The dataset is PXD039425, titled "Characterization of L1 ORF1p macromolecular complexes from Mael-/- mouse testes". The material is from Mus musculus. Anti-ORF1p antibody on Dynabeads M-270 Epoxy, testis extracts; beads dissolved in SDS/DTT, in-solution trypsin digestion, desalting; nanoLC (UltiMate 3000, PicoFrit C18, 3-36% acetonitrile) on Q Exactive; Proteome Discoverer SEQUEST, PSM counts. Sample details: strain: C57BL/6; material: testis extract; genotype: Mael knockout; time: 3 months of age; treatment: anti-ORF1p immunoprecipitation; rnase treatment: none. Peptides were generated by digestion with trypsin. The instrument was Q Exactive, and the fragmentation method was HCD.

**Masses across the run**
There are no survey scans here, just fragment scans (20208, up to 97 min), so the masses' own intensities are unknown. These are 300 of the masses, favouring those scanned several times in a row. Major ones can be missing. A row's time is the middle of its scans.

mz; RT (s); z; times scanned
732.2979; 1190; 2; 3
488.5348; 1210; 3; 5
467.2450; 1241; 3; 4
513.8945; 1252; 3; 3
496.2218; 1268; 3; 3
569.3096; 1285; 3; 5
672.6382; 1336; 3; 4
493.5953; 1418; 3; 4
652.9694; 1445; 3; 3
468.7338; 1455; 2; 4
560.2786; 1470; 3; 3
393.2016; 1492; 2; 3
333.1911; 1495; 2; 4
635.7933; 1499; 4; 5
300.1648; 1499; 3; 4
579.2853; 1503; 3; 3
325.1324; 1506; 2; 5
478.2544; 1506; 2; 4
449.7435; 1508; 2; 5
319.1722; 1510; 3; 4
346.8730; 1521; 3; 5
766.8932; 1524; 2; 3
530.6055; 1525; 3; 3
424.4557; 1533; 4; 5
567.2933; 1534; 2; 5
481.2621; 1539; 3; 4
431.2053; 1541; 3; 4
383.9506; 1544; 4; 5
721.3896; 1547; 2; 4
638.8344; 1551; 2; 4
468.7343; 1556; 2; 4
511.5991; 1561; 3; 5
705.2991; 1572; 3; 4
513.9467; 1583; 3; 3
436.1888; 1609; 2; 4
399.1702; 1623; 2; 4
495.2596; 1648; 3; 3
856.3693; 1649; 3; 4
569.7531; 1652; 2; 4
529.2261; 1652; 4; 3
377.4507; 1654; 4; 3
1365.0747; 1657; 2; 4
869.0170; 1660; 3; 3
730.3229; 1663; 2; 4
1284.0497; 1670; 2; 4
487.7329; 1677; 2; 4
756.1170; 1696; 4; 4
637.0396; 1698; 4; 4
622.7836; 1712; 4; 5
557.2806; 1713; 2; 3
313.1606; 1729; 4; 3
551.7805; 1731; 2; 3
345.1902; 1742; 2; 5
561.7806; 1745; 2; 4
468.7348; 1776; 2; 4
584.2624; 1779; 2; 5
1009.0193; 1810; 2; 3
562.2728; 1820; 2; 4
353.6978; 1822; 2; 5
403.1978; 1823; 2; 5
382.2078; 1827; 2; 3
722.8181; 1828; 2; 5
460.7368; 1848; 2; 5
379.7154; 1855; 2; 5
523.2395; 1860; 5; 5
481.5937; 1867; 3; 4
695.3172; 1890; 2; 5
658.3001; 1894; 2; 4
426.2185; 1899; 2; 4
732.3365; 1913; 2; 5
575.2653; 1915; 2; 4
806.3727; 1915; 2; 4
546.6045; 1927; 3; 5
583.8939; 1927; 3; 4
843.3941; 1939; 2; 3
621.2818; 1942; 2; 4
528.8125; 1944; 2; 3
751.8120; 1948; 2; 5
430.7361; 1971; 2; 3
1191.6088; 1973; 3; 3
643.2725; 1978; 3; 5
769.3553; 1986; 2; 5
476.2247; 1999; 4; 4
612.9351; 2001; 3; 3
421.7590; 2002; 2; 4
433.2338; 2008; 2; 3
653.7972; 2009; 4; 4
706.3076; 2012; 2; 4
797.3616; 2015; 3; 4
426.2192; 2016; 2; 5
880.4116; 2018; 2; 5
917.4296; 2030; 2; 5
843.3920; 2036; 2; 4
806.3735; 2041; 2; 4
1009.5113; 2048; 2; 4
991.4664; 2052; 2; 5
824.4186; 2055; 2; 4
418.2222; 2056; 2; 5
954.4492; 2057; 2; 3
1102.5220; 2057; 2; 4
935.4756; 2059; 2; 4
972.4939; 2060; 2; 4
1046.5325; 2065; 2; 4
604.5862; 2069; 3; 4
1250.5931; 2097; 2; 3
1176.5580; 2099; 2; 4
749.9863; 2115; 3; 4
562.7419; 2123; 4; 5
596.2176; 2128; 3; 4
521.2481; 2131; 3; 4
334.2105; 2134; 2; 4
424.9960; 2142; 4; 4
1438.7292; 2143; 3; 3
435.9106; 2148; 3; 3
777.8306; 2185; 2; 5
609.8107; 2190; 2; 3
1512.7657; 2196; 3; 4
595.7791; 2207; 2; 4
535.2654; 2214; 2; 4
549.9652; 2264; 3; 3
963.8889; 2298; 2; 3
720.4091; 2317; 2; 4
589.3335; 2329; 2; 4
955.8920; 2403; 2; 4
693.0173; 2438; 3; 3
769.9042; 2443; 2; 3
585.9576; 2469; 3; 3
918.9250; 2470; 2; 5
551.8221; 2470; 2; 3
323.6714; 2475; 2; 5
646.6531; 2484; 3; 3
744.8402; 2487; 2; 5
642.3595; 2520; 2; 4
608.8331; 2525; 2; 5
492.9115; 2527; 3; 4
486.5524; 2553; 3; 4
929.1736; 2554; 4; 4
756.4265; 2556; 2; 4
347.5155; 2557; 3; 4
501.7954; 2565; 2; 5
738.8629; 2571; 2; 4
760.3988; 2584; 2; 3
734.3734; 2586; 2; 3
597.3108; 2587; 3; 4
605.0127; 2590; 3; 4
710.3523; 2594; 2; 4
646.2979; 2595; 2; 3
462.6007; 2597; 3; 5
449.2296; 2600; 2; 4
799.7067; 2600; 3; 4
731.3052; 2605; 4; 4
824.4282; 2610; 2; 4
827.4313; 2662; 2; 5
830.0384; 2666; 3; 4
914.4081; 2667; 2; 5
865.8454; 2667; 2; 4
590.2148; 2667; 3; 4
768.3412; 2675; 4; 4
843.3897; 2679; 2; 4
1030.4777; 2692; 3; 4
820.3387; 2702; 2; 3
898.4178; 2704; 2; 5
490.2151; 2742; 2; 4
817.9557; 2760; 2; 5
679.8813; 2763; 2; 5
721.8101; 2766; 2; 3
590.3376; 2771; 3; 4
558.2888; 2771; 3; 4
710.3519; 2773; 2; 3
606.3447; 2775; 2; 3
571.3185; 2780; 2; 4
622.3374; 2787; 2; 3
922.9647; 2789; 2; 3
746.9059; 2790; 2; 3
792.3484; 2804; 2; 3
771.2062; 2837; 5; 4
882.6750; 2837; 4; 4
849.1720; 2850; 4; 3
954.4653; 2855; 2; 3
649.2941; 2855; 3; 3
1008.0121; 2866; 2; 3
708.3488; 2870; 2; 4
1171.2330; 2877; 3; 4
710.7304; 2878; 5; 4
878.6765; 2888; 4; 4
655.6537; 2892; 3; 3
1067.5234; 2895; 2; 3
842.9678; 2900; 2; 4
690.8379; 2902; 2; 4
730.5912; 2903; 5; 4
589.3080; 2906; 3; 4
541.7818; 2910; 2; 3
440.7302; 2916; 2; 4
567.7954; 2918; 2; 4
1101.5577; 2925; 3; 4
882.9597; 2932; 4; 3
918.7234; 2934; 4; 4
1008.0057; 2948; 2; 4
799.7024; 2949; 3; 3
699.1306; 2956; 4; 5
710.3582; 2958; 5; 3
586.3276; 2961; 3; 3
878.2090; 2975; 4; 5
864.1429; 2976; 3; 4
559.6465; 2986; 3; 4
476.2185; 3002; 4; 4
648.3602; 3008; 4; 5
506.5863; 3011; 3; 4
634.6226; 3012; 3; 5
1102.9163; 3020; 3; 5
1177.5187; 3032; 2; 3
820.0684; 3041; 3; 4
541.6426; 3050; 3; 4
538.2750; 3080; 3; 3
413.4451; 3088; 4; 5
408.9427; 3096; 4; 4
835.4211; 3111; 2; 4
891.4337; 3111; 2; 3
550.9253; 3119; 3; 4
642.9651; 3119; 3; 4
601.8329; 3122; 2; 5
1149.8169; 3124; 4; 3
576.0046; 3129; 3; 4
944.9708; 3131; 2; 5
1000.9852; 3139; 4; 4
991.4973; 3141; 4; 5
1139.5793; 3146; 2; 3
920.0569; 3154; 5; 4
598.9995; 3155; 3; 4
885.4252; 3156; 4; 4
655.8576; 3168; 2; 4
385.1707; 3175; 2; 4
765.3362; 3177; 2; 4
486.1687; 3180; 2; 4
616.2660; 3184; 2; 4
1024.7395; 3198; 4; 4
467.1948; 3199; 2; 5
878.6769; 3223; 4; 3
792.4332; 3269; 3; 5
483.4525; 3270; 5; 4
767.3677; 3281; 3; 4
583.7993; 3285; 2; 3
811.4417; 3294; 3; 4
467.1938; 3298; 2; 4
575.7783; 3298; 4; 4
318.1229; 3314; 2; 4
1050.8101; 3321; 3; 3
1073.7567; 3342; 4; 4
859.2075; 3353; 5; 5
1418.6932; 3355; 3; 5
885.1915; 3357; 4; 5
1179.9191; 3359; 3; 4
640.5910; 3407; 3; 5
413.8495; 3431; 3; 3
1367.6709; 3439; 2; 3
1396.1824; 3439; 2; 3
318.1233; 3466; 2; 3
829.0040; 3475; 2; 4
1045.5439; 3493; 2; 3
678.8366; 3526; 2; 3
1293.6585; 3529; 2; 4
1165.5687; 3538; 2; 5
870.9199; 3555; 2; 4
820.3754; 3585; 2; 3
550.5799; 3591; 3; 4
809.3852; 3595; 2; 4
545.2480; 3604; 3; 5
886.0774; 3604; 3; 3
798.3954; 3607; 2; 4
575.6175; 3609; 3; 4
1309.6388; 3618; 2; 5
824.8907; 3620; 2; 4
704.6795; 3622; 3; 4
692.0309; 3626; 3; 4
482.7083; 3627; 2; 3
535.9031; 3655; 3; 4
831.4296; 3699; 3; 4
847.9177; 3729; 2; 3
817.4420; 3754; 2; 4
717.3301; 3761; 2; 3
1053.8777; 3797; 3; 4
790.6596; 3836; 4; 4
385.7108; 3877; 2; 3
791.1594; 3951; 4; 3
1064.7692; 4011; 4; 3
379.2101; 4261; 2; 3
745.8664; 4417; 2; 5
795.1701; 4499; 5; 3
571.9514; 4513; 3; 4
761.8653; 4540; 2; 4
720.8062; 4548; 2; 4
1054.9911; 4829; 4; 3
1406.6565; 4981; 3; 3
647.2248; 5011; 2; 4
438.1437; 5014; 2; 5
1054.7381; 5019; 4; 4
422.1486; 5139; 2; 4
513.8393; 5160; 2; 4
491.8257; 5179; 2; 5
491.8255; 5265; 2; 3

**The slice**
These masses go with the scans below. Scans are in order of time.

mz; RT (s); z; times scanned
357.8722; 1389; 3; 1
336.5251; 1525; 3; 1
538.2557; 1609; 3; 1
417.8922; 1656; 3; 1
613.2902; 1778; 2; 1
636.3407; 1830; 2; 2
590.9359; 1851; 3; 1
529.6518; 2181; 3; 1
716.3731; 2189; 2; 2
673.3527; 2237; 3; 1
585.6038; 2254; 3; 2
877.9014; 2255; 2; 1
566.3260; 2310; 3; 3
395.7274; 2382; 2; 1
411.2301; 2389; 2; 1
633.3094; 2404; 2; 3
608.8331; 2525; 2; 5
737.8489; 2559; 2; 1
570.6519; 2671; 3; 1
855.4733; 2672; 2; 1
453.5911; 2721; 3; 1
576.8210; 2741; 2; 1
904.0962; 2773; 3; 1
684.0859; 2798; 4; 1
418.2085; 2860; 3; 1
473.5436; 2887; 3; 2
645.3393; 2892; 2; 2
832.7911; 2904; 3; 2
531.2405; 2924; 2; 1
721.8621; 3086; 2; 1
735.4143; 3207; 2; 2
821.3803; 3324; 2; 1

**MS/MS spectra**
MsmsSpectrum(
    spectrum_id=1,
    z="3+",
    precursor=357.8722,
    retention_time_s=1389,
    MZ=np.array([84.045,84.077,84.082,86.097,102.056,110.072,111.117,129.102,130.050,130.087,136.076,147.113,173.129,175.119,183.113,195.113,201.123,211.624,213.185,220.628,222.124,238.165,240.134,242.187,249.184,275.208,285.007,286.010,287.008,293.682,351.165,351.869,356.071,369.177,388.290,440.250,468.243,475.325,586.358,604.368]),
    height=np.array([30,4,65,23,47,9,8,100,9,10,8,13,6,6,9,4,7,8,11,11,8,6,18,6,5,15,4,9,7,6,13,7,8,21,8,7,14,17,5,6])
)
Candidate: (pyro)-QKEVESLKK, 99%
Peak annotations:
129.102 → y1-H2O
84.082 → imm K-NH3
102.056 → imm E
84.045 → a1
86.097 → imm L/I
369.177 → b3
240.134 → b2
475.325 → y4
275.208 → y2
468.243 → b4
147.113 → y1
351.165 → b3-H2O
130.087 → y1-NH3
222.124 → b2-H2O
388.290 → y3
351.869 → precursor-H2O+++
440.250 → a4
293.682 → y5-H2O++
238.165 → y4++
604.368 → y5
586.358 → y5-H2O

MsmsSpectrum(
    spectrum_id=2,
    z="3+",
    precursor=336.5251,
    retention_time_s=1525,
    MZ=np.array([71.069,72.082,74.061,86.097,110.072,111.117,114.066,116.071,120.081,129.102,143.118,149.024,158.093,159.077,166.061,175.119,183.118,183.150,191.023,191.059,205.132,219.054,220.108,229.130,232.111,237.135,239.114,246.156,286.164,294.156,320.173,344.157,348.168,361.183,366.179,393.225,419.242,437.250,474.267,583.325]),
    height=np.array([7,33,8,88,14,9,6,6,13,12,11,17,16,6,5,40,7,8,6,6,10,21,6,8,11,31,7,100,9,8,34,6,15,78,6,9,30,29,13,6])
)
Candidate: VHTVPLDAR, 99%
Peak annotations:
246.156 → y2
86.097 → imm L/I
361.183 → y3
175.119 → y1
320.173 → b3-H2O
72.082 → imm V
237.135 → b2
419.242 → b4-H2O
437.250 → b4
158.093 → y1-NH3
110.072 → imm H
474.267 → y4
286.164 → y5++
74.061 → imm T
229.130 → y2-NH3
239.114 → internal-HT
344.157 → y3-NH3

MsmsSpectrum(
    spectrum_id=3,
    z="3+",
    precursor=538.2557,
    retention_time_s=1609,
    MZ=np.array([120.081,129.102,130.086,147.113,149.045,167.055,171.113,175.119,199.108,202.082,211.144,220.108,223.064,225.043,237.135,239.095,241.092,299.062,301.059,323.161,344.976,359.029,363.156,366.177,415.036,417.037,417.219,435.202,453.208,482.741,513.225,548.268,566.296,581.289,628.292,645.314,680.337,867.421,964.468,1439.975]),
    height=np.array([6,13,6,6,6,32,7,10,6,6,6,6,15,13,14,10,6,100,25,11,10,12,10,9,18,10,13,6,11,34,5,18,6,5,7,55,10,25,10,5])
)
Candidate: VHESINSSNPMNQR, 99%
Peak annotations:
645.314 → y5
237.135 → b2
417.219 → y3
323.161 → y5++
453.208 → b4
175.119 → y1
680.337 → b6
366.177 → b3
628.292 → y5-NH3
566.296 → b5
435.202 → b4-H2O

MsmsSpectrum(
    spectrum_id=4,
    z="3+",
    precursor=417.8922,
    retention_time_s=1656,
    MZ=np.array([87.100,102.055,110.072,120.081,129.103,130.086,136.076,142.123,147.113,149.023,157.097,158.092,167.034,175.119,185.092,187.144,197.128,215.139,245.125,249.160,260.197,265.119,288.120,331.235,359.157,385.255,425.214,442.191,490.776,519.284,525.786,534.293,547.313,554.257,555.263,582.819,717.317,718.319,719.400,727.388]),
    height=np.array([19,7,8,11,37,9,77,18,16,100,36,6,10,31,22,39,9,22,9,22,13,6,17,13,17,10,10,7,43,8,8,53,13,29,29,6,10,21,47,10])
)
Candidate: SPSPRPNMPIR, 99%
Peak annotations:
534.293 → y9++
490.776 → y8++
157.097 → a2
175.119 → y1
185.092 → b2
385.255 → y3
727.388 → y6
158.092 → y1-NH3
582.819 → y10++

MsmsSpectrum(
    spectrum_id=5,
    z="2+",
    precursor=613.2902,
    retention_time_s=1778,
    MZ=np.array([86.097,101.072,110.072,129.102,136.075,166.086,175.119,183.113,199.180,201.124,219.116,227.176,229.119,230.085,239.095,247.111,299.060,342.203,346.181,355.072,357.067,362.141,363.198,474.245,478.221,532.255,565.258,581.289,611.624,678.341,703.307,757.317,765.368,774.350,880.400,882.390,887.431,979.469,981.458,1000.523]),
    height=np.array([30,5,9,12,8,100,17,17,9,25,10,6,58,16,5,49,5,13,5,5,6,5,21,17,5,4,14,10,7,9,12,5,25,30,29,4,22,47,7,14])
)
Candidate: VM(ox)VDSISDTSR, 99%
Peak annotations:
247.111 → b2
979.469 → y9
86.097 → imm L/I
880.400 → y8
765.368 → y7
363.198 → y3
183.113 → b2-CH4SO
175.119 → y1
565.258 → y5
219.116 → a2
581.289 → precursor-CH4SO++
678.341 → y6
478.221 → y4
346.181 → b3
362.141 → internal-M(ox)VD

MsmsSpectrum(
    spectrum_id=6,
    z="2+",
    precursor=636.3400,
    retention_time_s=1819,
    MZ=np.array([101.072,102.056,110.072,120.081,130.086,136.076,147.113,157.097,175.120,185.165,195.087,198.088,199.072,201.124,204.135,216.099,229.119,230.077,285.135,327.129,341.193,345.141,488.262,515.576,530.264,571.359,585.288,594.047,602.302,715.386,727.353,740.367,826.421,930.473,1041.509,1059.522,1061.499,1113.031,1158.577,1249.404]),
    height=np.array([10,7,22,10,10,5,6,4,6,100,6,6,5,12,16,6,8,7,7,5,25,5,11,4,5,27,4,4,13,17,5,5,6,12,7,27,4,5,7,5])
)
Candidate: IVESQINFHGK, 99%
Peak annotations:
185.165 → a2
1059.522 → y9
341.193 → y3
110.072 → imm H
715.386 → y6
204.135 → y2
602.302 → y5
930.473 → y8
201.124 → internal-VE-CO
488.262 → y4
120.081 → imm F
101.072 → imm Q
130.086 → y1-NH3
229.119 → internal-VE
1158.577 → y10
102.056 → imm E
285.135 → internal-FH
1041.509 → y9-H2O
216.099 → internal-SQ
195.087 → internal-HG
198.088 → internal-SQ-H2O
147.113 → y1
826.421 → y7-NH3
327.129 → internal-ESQ-H2O
530.264 → y9++
345.141 → internal-ESQ
585.288 → y5-NH3

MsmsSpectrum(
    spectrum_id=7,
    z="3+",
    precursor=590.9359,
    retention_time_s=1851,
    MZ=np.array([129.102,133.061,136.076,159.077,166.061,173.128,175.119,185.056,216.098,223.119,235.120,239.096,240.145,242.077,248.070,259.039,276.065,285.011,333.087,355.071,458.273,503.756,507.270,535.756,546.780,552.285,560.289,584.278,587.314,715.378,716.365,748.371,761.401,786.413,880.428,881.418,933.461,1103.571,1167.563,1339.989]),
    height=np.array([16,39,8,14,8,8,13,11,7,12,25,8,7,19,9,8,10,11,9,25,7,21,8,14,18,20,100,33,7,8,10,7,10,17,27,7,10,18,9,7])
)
Candidate: DC(cam)GASLPHM(ox)AQEVSPR, 99%
Peak annotations:
584.278 → y10++
503.756 → y9-CH4SO++
552.285 → y10-CH4SO++
786.413 → y7
535.756 → y9++
175.119 → y1
276.065 → b2
1167.563 → y10
333.087 → b3
248.070 → a2
715.378 → y6
748.371 → y14++
458.273 → y4
587.314 → y5
216.098 → internal-GAS

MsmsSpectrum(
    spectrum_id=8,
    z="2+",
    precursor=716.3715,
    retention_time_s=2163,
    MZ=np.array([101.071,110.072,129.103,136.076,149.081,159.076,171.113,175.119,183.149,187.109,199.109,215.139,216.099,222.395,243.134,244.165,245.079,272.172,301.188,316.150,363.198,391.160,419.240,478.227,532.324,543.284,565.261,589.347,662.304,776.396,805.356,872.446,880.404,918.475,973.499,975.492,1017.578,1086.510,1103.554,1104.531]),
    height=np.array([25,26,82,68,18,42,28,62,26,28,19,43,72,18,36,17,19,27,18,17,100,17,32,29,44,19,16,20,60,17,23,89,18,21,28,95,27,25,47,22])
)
Candidate: SAGLQGSNQAVFPR, 99%
Peak annotations:
975.492 → y9
216.099 → b3
175.119 → y1
1103.554 → y10
159.076 → b2
419.240 → y3
272.172 → y2
101.071 → imm Q
918.475 → y8
589.347 → y5
543.284 → y10-H2O++

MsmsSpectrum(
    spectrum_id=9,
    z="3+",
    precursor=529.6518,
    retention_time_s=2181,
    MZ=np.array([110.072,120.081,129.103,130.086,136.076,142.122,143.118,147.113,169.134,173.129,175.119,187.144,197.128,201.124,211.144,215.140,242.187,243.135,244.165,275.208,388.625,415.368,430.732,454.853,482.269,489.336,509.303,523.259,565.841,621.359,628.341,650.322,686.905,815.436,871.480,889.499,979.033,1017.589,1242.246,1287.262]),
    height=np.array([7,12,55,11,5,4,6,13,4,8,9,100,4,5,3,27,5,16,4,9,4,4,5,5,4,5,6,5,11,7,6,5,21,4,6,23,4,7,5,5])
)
Candidate: TILELKGEVDTIKK, 99%
Peak annotations:
187.144 → a2
129.103 → y1-H2O
215.140 → b2
889.499 → y8
686.905 → y12++
243.135 → internal-LE
147.113 → y1
565.841 → y10++
130.086 → y1-NH3
275.208 → y2
1017.589 → y9
621.359 → y11-H2O++
509.303 → y9++
871.480 → y8-H2O
242.187 → internal-LK
489.336 → y4
197.128 → b2-H2O

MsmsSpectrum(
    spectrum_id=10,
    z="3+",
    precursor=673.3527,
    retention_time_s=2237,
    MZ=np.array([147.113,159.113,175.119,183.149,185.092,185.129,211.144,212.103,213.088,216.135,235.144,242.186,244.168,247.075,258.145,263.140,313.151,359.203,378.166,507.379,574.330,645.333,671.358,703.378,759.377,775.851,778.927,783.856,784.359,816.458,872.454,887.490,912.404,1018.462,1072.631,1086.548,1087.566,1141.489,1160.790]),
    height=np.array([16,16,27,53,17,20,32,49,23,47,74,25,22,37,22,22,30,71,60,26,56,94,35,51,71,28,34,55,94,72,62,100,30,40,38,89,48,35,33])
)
Candidate: MDSKPLMGSAIALESKPSR, 99%
Peak annotations:
887.490 → y8
816.458 → y7
359.203 → y3
574.330 → y5
703.378 → y6
1018.462 → b10
247.075 → b2
778.927 → y15++
175.119 → y1

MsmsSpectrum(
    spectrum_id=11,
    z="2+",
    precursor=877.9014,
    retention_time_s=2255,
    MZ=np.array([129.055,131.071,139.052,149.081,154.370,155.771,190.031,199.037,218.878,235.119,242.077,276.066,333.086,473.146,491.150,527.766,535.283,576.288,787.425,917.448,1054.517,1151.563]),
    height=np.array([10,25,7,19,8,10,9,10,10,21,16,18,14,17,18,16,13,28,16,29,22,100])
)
Relative to scan 7, the neutral mass is about 16.00 Da lighter. The peaks in common include that scan's b2 and b3. Shifted by that mass, divided by the ion's charge: scan 7's y9++ to 527.766, y10 to 1151.563, y10++ to 576.288.
Candidate: DC(cam)GASLPHMAQEVSPR, 90%
Peak annotations:
1151.563 → y10
917.448 → y8
576.288 → y10++
1054.517 → y9
235.119 → internal-PH
276.066 → b2
491.150 → b5
473.146 → b5-H2O
527.766 → y9++
333.086 → b3

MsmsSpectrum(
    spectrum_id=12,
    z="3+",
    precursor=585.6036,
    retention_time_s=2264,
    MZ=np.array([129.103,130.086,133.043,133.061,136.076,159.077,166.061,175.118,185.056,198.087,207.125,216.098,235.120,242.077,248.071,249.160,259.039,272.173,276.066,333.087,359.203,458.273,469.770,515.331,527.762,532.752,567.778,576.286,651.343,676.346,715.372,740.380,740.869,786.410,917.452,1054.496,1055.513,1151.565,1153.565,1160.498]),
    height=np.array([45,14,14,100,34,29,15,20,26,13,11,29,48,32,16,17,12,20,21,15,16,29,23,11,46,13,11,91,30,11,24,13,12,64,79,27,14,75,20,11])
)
Same neutral mass as scan 11, in a different charge state and at about the same time. The peaks in common include scan 11's b2, b3, y8, y9, y9++, y10 and y10++.
Candidate: DC(cam)GASLPHMAQEVSPR, 99%
Peak annotations:
576.286 → y10++
917.452 → y8
1151.565 → y10
786.410 → y7
235.120 → internal-PH
527.762 → y9++
458.273 → y4
216.098 → internal-GAS
159.077 → internal-AS
1054.496 → y9
715.372 → y6
276.066 → b2
272.173 → y2
175.118 → y1
248.071 → a2
359.203 → y3
333.087 → b3
133.043 → imm C(cam)
198.087 → internal-GAS-H2O
740.380 → y14++
567.778 → y10-NH3++
207.125 → internal-PH-CO
676.346 → y12++

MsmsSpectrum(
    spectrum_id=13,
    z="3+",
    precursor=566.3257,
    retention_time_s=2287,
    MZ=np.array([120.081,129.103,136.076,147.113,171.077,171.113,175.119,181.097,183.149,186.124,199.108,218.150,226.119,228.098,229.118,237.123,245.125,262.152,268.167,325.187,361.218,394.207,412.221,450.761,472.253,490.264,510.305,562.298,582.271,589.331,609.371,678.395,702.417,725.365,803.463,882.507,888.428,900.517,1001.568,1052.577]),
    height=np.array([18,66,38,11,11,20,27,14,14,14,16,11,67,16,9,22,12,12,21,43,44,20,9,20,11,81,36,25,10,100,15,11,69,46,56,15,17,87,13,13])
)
Candidate: (cam)-KVPQVSTPTLVEVSR, 85%
Peak annotations:
589.331 → y5
900.517 → y8
490.264 → y4
702.417 → y6
226.119 → internal-PQ
803.463 → y7
361.218 → y3
325.187 → internal-VPQ
510.305 → b4
175.119 → y1
237.123 → y4-NH3++
268.167 → b2-NH3
450.761 → y8++
171.113 → internal-TP-CO
199.108 → internal-TP
609.371 → b5
882.507 → y8-H2O
186.124 → b1
181.097 → internal-TP-H2O
1001.568 → y9
245.125 → y2-NH3
262.152 → y2
472.253 → y4-H2O
678.395 → b6-H2O
229.118 → internal-VE
412.221 → internal-PQVS

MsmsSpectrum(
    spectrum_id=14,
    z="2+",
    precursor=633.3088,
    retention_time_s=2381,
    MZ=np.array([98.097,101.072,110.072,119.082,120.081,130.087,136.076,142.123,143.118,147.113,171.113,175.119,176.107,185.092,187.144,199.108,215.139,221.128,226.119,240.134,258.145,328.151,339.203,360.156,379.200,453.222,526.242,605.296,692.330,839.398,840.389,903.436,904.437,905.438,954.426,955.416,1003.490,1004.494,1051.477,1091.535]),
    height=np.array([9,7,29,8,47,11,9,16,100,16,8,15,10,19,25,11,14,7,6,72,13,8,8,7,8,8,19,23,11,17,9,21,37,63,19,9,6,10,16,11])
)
Candidate: ITPDFSPETMK, 99%
Peak annotations:
120.081 → imm F
187.144 → a2
605.296 → y5
954.426 → y8
526.242 → y9++
839.398 → y7
147.113 → y1
1051.477 → y9
215.139 → b2
692.330 → y6
130.087 → y1-NH3
379.200 → y3
328.151 → internal-PET
360.156 → internal-PDF

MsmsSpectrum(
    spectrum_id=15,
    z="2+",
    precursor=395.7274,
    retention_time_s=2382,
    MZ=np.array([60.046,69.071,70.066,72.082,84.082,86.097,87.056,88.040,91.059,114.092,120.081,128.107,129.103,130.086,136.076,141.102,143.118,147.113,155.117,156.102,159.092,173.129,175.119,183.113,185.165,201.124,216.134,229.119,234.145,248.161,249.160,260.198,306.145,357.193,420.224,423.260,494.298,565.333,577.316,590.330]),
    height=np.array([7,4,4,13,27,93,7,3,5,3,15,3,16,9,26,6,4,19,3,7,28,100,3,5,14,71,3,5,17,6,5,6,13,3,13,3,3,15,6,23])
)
Candidate: SLGLWSK, 95%
Peak annotations:
173.129 → a2
86.097 → imm L/I
201.124 → b2
159.092 → imm W
84.082 → imm K-NH3
590.330 → y5
147.113 → y1
234.145 → y2
129.103 → y1-H2O
420.224 → y3
130.086 → y1-NH3
60.046 → a1
183.113 → b2-H2O
216.134 → y2-H2O
357.193 → internal-GLW

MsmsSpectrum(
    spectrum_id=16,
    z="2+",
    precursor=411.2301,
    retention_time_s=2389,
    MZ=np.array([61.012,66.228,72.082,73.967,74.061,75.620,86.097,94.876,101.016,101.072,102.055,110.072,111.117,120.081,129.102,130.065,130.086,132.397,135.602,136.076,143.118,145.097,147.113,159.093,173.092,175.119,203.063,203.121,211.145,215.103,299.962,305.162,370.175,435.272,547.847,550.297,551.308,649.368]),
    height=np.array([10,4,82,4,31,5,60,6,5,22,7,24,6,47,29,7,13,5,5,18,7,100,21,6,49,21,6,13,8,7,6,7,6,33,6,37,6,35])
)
Candidate: TAVDLFR, 95%
Peak annotations:
145.097 → a2
72.082 → imm V
86.097 → imm L/I
173.092 → b2
120.081 → imm F
550.297 → y4
649.368 → y5
435.272 → y3
74.061 → a1
175.119 → y1
305.162 → y2-NH3
215.103 → internal-VD

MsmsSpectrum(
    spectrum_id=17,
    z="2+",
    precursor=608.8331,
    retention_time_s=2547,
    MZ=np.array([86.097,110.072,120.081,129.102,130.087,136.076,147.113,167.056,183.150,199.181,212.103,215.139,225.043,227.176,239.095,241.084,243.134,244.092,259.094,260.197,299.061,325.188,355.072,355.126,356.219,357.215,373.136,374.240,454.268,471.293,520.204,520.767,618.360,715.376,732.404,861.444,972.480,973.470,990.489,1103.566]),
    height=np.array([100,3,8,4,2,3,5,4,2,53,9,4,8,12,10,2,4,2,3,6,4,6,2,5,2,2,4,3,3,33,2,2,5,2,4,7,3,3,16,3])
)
Candidate: IIEENFPNIK, 50%; alternatively IIEENFPNLK, 50%
Peak annotations for the leading candidate:
86.097 → imm L/I
199.181 → a2
471.293 → y4
990.489 → y8
227.176 → b2
212.103 → internal-PN
120.081 → imm F
861.444 → y7
325.188 → internal-PNI
260.197 → y2
355.126 → internal-EEN-H2O
618.360 → y5
147.113 → y1
732.404 → y6
373.136 → internal-EEN
215.139 → internal-IE-CO
129.102 → y1-H2O
243.134 → internal-IE
454.268 → y4-NH3
1103.566 → y9
374.240 → y3
972.480 → y8-H2O
259.094 → internal-EE
973.470 → y8-NH3
130.087 → y1-NH3
241.084 → internal-EE-H2O
356.219 → b3
244.092 → internal-EN
520.204 → internal-EENF
357.215 → y3-NH3
715.376 → y6-NH3

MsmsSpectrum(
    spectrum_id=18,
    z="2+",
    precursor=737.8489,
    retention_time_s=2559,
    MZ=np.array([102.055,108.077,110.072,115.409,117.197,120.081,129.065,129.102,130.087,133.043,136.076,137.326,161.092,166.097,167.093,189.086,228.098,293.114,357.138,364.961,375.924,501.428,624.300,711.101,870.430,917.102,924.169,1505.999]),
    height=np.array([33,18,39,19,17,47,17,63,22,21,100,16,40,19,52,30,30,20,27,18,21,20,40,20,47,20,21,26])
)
Candidate: TSGEMVFVYENAK, 90%
Peak annotations:
136.076 → imm Y
129.102 → y1-H2O
870.430 → y7
120.081 → imm F
161.092 → a2
624.300 → y5
102.055 → imm E
189.086 → b2
228.098 → b3-H2O
357.138 → b4-H2O
130.087 → y1-NH3
293.114 → internal-YE

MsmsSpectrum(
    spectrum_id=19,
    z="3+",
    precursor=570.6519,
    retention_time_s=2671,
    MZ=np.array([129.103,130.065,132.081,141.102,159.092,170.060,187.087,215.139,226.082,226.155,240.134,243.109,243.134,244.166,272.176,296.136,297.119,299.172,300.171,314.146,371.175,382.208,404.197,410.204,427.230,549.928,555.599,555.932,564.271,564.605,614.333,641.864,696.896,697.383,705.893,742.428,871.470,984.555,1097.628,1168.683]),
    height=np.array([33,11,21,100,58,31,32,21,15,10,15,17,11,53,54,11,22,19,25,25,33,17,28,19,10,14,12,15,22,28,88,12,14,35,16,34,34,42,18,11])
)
Candidate: LWQNALLEKPLC(cam)PK, 99%
Peak annotations:
614.333 → y5
159.092 → imm W
272.176 → a2
244.166 → y2
984.555 → y8
697.383 → y12-NH3++
742.428 → y6
871.470 → y7
371.175 → internal-PLC(cam)
129.103 → y1-H2O
404.197 → y3
300.171 → b2
314.146 → internal-QNA
215.139 → internal-LE-CO
299.172 → internal-NAL
243.109 → internal-QN
705.893 → y12++
641.864 → y11++
243.134 → internal-LE
1168.683 → y10
427.230 → y7-H2O++
226.155 → y2-H2O

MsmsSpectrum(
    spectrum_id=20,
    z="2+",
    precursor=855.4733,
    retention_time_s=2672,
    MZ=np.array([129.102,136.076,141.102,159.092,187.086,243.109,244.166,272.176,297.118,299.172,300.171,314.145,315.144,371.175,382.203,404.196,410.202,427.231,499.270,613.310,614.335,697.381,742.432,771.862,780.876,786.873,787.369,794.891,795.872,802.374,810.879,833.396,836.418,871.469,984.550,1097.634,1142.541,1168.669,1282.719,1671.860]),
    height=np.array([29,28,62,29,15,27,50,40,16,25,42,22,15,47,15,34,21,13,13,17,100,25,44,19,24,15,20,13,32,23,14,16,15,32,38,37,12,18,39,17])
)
The same neutral mass as scan 19, in a different charge state and at about the same time. The peaks in common include that scan's b2, y2, y3, y5, y6, y7, y8 and y10.
Candidate: LWQNALLEKPLC(cam)PK, 99%
Peak annotations:
614.335 → y5
244.166 → y2
371.175 → internal-PLC(cam)
742.432 → y6
300.171 → b2
272.176 → a2
1282.719 → y11
984.550 → y8
1097.634 → y9
404.196 → y3
871.469 → y7
159.092 → imm W
129.102 → y1-H2O
243.109 → internal-QN
299.172 → internal-NAL
697.381 → y12-NH3++
314.145 → internal-QNA
1168.669 → y10
613.310 → b5
315.144 → internal-WQ
427.231 → y7-H2O++
499.270 → y4-H2O

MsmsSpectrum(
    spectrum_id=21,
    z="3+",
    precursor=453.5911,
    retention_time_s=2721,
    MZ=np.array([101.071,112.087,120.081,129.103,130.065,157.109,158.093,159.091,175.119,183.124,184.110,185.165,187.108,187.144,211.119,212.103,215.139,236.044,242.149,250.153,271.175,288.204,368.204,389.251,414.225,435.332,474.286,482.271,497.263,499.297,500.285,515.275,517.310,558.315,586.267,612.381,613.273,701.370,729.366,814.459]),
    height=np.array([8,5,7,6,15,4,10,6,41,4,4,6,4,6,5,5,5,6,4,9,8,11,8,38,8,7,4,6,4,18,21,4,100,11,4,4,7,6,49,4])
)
Candidate: RAWTDVIQTLR, 99%
Peak annotations:
517.310 → y4
729.366 → b6
175.119 → y1
389.251 → y3
500.285 → y4-NH3
499.297 → y4-H2O
288.204 → y2
158.093 → y1-NH3
250.153 → y4-H2O++
414.225 → b3
271.175 → y2-NH3
101.071 → imm Q
613.273 → b5-NH3
187.144 → internal-TL-CO
701.370 → a6
159.091 → imm W
215.139 → internal-TL
211.119 → b2-NH3
112.087 → imm R-NH3
515.275 → b4
497.263 → b4-H2O
242.149 → internal-IQ
157.109 → y1-H2O
612.381 → y5-H2O

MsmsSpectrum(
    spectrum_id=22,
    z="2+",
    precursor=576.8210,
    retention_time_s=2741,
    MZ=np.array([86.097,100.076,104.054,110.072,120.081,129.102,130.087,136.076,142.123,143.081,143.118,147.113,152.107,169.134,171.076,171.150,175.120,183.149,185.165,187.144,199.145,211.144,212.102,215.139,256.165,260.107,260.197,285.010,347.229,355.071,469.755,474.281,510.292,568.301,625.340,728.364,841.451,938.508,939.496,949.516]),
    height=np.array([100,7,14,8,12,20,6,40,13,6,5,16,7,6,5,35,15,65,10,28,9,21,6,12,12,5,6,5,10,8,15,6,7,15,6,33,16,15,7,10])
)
Candidate: LTPISMYSLK, 99%
Peak annotations:
86.097 → imm L/I
183.149 → internal-PI-CO
136.076 → imm Y
728.364 → y6
187.144 → a2
211.144 → internal-PI
129.102 → y1-H2O
147.113 → y1
841.451 → y7
938.508 → y8
469.755 → y8++
104.054 → imm M
215.139 → b2
347.229 → y3
510.292 → y4
130.087 → y1-NH3
625.340 → b6-H2O
260.197 → y2

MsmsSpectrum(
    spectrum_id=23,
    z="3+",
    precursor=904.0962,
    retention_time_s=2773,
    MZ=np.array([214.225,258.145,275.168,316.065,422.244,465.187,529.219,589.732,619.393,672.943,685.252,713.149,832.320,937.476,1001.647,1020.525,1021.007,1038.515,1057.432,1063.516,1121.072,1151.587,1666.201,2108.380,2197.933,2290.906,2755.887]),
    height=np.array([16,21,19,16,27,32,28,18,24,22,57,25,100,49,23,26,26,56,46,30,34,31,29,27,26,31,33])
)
Candidate: GSNHSSDFPQLSSTNLTSNSNLFQK, 90%
Peak annotations:
832.320 → b8
685.252 → b7
1038.515 → y9
937.476 → y8
1057.432 → b10
465.187 → b9++
1151.587 → y10
529.219 → b10++
422.244 → y3
1020.525 → y9-H2O
258.145 → y2-NH3
275.168 → y2

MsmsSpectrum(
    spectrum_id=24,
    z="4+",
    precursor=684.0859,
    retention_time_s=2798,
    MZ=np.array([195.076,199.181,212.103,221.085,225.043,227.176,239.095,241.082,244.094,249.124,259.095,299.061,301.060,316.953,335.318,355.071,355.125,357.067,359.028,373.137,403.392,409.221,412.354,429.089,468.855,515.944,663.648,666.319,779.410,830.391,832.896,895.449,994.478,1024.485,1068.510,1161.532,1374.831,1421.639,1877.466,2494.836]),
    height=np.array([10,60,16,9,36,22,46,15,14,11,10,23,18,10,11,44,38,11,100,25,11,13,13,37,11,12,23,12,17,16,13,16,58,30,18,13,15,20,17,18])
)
Candidate: IIEENFPNLKNEMHMNIQEAYR, 90%
Peak annotations:
199.181 → a2
994.478 → y16++
355.125 → internal-EEN-H2O
1024.485 → y8
373.137 → internal-EEN
227.176 → b2
1421.639 → y11
779.410 → y6
1161.532 → y9
409.221 → y3
666.319 → y5

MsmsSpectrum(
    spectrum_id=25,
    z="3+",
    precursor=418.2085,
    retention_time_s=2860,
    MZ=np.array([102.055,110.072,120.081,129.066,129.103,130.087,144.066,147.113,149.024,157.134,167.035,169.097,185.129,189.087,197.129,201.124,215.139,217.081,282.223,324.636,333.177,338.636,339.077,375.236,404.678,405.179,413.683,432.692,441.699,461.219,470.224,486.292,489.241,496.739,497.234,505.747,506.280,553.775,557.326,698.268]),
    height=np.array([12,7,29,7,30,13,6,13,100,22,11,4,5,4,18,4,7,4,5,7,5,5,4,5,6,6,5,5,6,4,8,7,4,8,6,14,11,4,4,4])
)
Candidate: ELAIDNIIGEK plus a calcium ion in place of two protons (+37.947 Da), site not determined, 90%
Peak annotations:
129.103 → y1-H2O
505.747 → y9++
130.087 → y1-NH3
147.113 → y1
102.055 → a1
470.224 → y8++
496.739 → y9-H2O++
215.139 → a2
405.179 → y7-NH3++
497.234 → y9-NH3++
404.678 → y7-H2O++
413.683 → y7++
333.177 → y3
553.775 → y10-NH3++
461.219 → y8-H2O++

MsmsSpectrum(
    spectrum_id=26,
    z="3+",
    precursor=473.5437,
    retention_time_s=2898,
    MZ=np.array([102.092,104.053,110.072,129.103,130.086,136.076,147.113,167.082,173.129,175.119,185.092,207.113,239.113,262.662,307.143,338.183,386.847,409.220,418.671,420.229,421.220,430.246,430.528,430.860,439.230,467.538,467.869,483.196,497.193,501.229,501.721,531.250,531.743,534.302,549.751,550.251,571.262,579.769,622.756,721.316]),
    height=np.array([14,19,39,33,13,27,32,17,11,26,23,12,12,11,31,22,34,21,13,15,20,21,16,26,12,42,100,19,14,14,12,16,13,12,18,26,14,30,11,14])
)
Candidate: EMPMIIQEAYR + a calcium ion in place of two protons (+37.947 Da) (site open), 90%
Peak annotations:
467.869 → precursor-NH3+++
467.538 → precursor-H2O+++
386.847 → y9+++
579.769 → y9++
136.076 → imm Y
175.119 → y1
338.183 → y2
409.220 → y3
104.053 → imm M
430.528 → y10+++
571.262 → y9-NH3++

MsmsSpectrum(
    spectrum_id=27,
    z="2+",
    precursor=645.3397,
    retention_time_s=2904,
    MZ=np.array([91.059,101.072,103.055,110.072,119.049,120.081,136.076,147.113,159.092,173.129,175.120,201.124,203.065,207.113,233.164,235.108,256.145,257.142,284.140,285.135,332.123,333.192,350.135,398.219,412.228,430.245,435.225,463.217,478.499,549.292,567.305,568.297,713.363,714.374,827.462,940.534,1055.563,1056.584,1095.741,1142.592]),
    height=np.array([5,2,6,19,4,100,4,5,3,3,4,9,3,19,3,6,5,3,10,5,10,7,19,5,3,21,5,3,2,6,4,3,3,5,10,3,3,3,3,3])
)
Candidate: FSDIIFHPWK, 99%
Peak annotations:
120.081 → imm F
430.245 → y3
110.072 → imm H
350.135 → b3
207.113 → a2
284.140 → internal-PW
332.123 → b3-H2O
827.462 → y6
333.192 → y2
549.292 → y4-H2O
235.108 → b2
256.145 → internal-PW-CO
147.113 → y1
714.374 → y5
435.225 → a4
398.219 → internal-IFH
285.135 → internal-FH
567.305 → y4
1142.592 → y9
1055.563 → y8
940.534 → y7
203.065 → internal-SD
159.092 → imm W
463.217 → b4

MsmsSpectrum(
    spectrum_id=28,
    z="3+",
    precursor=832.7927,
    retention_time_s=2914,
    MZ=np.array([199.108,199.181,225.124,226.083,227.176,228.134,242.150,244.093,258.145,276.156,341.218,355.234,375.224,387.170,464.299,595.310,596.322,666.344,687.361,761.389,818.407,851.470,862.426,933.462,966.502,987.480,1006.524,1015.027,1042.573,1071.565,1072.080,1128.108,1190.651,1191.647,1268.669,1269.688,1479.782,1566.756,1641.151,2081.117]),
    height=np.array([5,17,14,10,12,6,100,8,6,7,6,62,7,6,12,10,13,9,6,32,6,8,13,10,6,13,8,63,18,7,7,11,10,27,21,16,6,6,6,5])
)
Candidate: LQLLPPIRPPPASEPEPGTMVEK, 90%
Peak annotations:
242.150 → b2
1015.027 → y19++
355.234 → b3
761.389 → y7
199.181 → internal-LL-CO
225.124 → b2-NH3
987.480 → y9
464.299 → internal-PPIR
227.176 → internal-LL
1128.108 → y21++
375.224 → y3
276.156 → y2
1071.565 → y20++
387.170 → internal-PGTM
258.145 → y2-H2O
966.502 → y18++

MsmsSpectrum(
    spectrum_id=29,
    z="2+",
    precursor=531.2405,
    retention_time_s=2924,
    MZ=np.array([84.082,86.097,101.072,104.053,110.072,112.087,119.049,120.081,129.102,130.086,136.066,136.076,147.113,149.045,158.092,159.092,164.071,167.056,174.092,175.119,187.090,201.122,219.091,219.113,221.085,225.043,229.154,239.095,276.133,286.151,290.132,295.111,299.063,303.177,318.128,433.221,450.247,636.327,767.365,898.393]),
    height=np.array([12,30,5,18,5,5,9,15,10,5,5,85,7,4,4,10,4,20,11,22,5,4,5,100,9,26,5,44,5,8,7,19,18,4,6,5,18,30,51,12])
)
Candidate: YMMWFQR, 99%
Peak annotations:
136.076 → imm Y
767.365 → y5
636.327 → y4
175.119 → y1
295.111 → b2
104.053 → imm M
450.247 → y3
120.081 → imm F
898.393 → y6
159.092 → imm W
286.151 → y2-NH3
290.132 → internal-MW-CO
318.128 → internal-MW
433.221 → y3-NH3
101.072 → imm Q
276.133 → internal-FQ
112.087 → imm R-NH3
303.177 → y2
158.092 → y1-NH3

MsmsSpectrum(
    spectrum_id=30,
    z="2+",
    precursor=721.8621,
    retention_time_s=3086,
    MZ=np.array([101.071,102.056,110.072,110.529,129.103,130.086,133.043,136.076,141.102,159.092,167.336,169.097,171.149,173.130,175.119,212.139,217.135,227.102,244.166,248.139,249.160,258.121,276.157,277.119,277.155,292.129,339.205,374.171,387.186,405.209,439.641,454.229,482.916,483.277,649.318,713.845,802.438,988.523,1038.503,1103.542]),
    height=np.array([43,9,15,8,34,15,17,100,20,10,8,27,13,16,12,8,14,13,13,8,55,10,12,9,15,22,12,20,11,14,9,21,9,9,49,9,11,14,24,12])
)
Candidate: LYQFIEPFEEK, 55%
Peak annotations:
136.076 → imm Y
249.160 → a2
649.318 → y5
101.071 → imm Q
129.103 → y1-H2O
1038.503 → y8
374.171 → internal-EPF
130.086 → y1-NH3
277.155 → b2
405.209 → b3
276.157 → y2
387.186 → y3-H2O
102.056 → imm E

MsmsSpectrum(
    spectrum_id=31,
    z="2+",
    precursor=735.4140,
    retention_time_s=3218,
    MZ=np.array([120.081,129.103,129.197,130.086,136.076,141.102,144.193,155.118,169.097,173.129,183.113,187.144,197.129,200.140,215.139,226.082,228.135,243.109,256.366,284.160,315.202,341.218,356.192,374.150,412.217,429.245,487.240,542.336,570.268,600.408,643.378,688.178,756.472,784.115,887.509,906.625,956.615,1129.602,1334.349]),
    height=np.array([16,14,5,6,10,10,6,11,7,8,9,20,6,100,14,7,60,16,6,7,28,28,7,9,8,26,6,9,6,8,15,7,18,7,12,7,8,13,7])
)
Candidate: NLINQMLTINPAK, 99%
Peak annotations:
200.140 → a2
228.135 → b2
315.202 → y3
341.218 → b3
429.245 → y4
187.144 → internal-LT-CO
243.109 → internal-NQ
643.378 → y6
129.103 → y1-H2O
215.139 → internal-LT
1129.602 → y10
887.509 → y8
141.102 → internal-PA-CO
374.150 → internal-NQM
412.217 → y4-NH3
169.097 → internal-PA
356.192 → internal-INQ
197.129 → internal-LT-H2O
130.086 → y1-NH3

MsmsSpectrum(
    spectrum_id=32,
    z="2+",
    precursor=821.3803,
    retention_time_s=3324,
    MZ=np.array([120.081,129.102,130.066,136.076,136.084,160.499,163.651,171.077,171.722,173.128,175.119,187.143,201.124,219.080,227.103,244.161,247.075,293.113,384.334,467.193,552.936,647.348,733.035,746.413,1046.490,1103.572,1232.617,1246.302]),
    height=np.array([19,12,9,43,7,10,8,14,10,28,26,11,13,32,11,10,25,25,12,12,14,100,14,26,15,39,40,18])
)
Candidate: DMYEDELVPVFER, 99%
Peak annotations:
647.348 → y5
136.076 → imm Y
1232.617 → y10
1103.572 → y9
219.080 → a2
175.119 → y1
746.413 → y6
247.075 → b2
293.113 → internal-YE
120.081 → imm F

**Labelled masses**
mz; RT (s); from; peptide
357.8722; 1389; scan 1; (pyro)-QKEVESLKK
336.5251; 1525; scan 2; VHTVPLDAR
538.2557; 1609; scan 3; VHESINSSNPMNQR
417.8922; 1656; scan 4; SPSPRPNMPIR
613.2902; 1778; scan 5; VM(ox)VDSISDTSR
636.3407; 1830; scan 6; IVESQINFHGK
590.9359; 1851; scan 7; DC(cam)GASLPHM(ox)AQEVSPR
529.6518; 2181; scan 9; TILELKGEVDTIKK
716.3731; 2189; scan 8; SAGLQGSNQAVFPR
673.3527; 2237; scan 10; MDSKPLMGSAIALESKPSR
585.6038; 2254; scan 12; DC(cam)GASLPHMAQEVSPR
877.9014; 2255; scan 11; DC(cam)GASLPHMAQEVSPR
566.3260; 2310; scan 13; (cam)-KVPQVSTPTLVEVSR
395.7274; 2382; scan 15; SLGLWSK
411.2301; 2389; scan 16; TAVDLFR
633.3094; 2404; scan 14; ITPDFSPETMK
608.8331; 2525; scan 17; IIEENFPNIK (I or L uncertain)
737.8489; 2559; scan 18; TSGEMVFVYENAK
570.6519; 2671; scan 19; LWQNALLEKPLC(cam)PK
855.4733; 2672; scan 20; LWQNALLEKPLC(cam)PK
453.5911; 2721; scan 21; RAWTDVIQTLR
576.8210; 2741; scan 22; LTPISMYSLK
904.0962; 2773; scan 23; GSNHSSDFPQLSSTNLTSNSNLFQK
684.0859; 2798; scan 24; IIEENFPNLKNEMHMNIQEAYR
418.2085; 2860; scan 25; ELAIDNIIGEK with a calcium ion in place of two protons (+37.947 Da) (unlocalised)
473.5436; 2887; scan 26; EMPMIIQEAYR plus a calcium ion in place of two protons (+37.947 Da), site not determined
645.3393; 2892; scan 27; FSDIIFHPWK
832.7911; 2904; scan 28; LQLLPPIRPPPASEPEPGTMVEK
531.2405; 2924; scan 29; YMMWFQR
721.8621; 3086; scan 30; LYQFIEPFEEK (uncertain)
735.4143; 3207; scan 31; NLINQMLTINPAK
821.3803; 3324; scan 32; DMYEDELVPVFER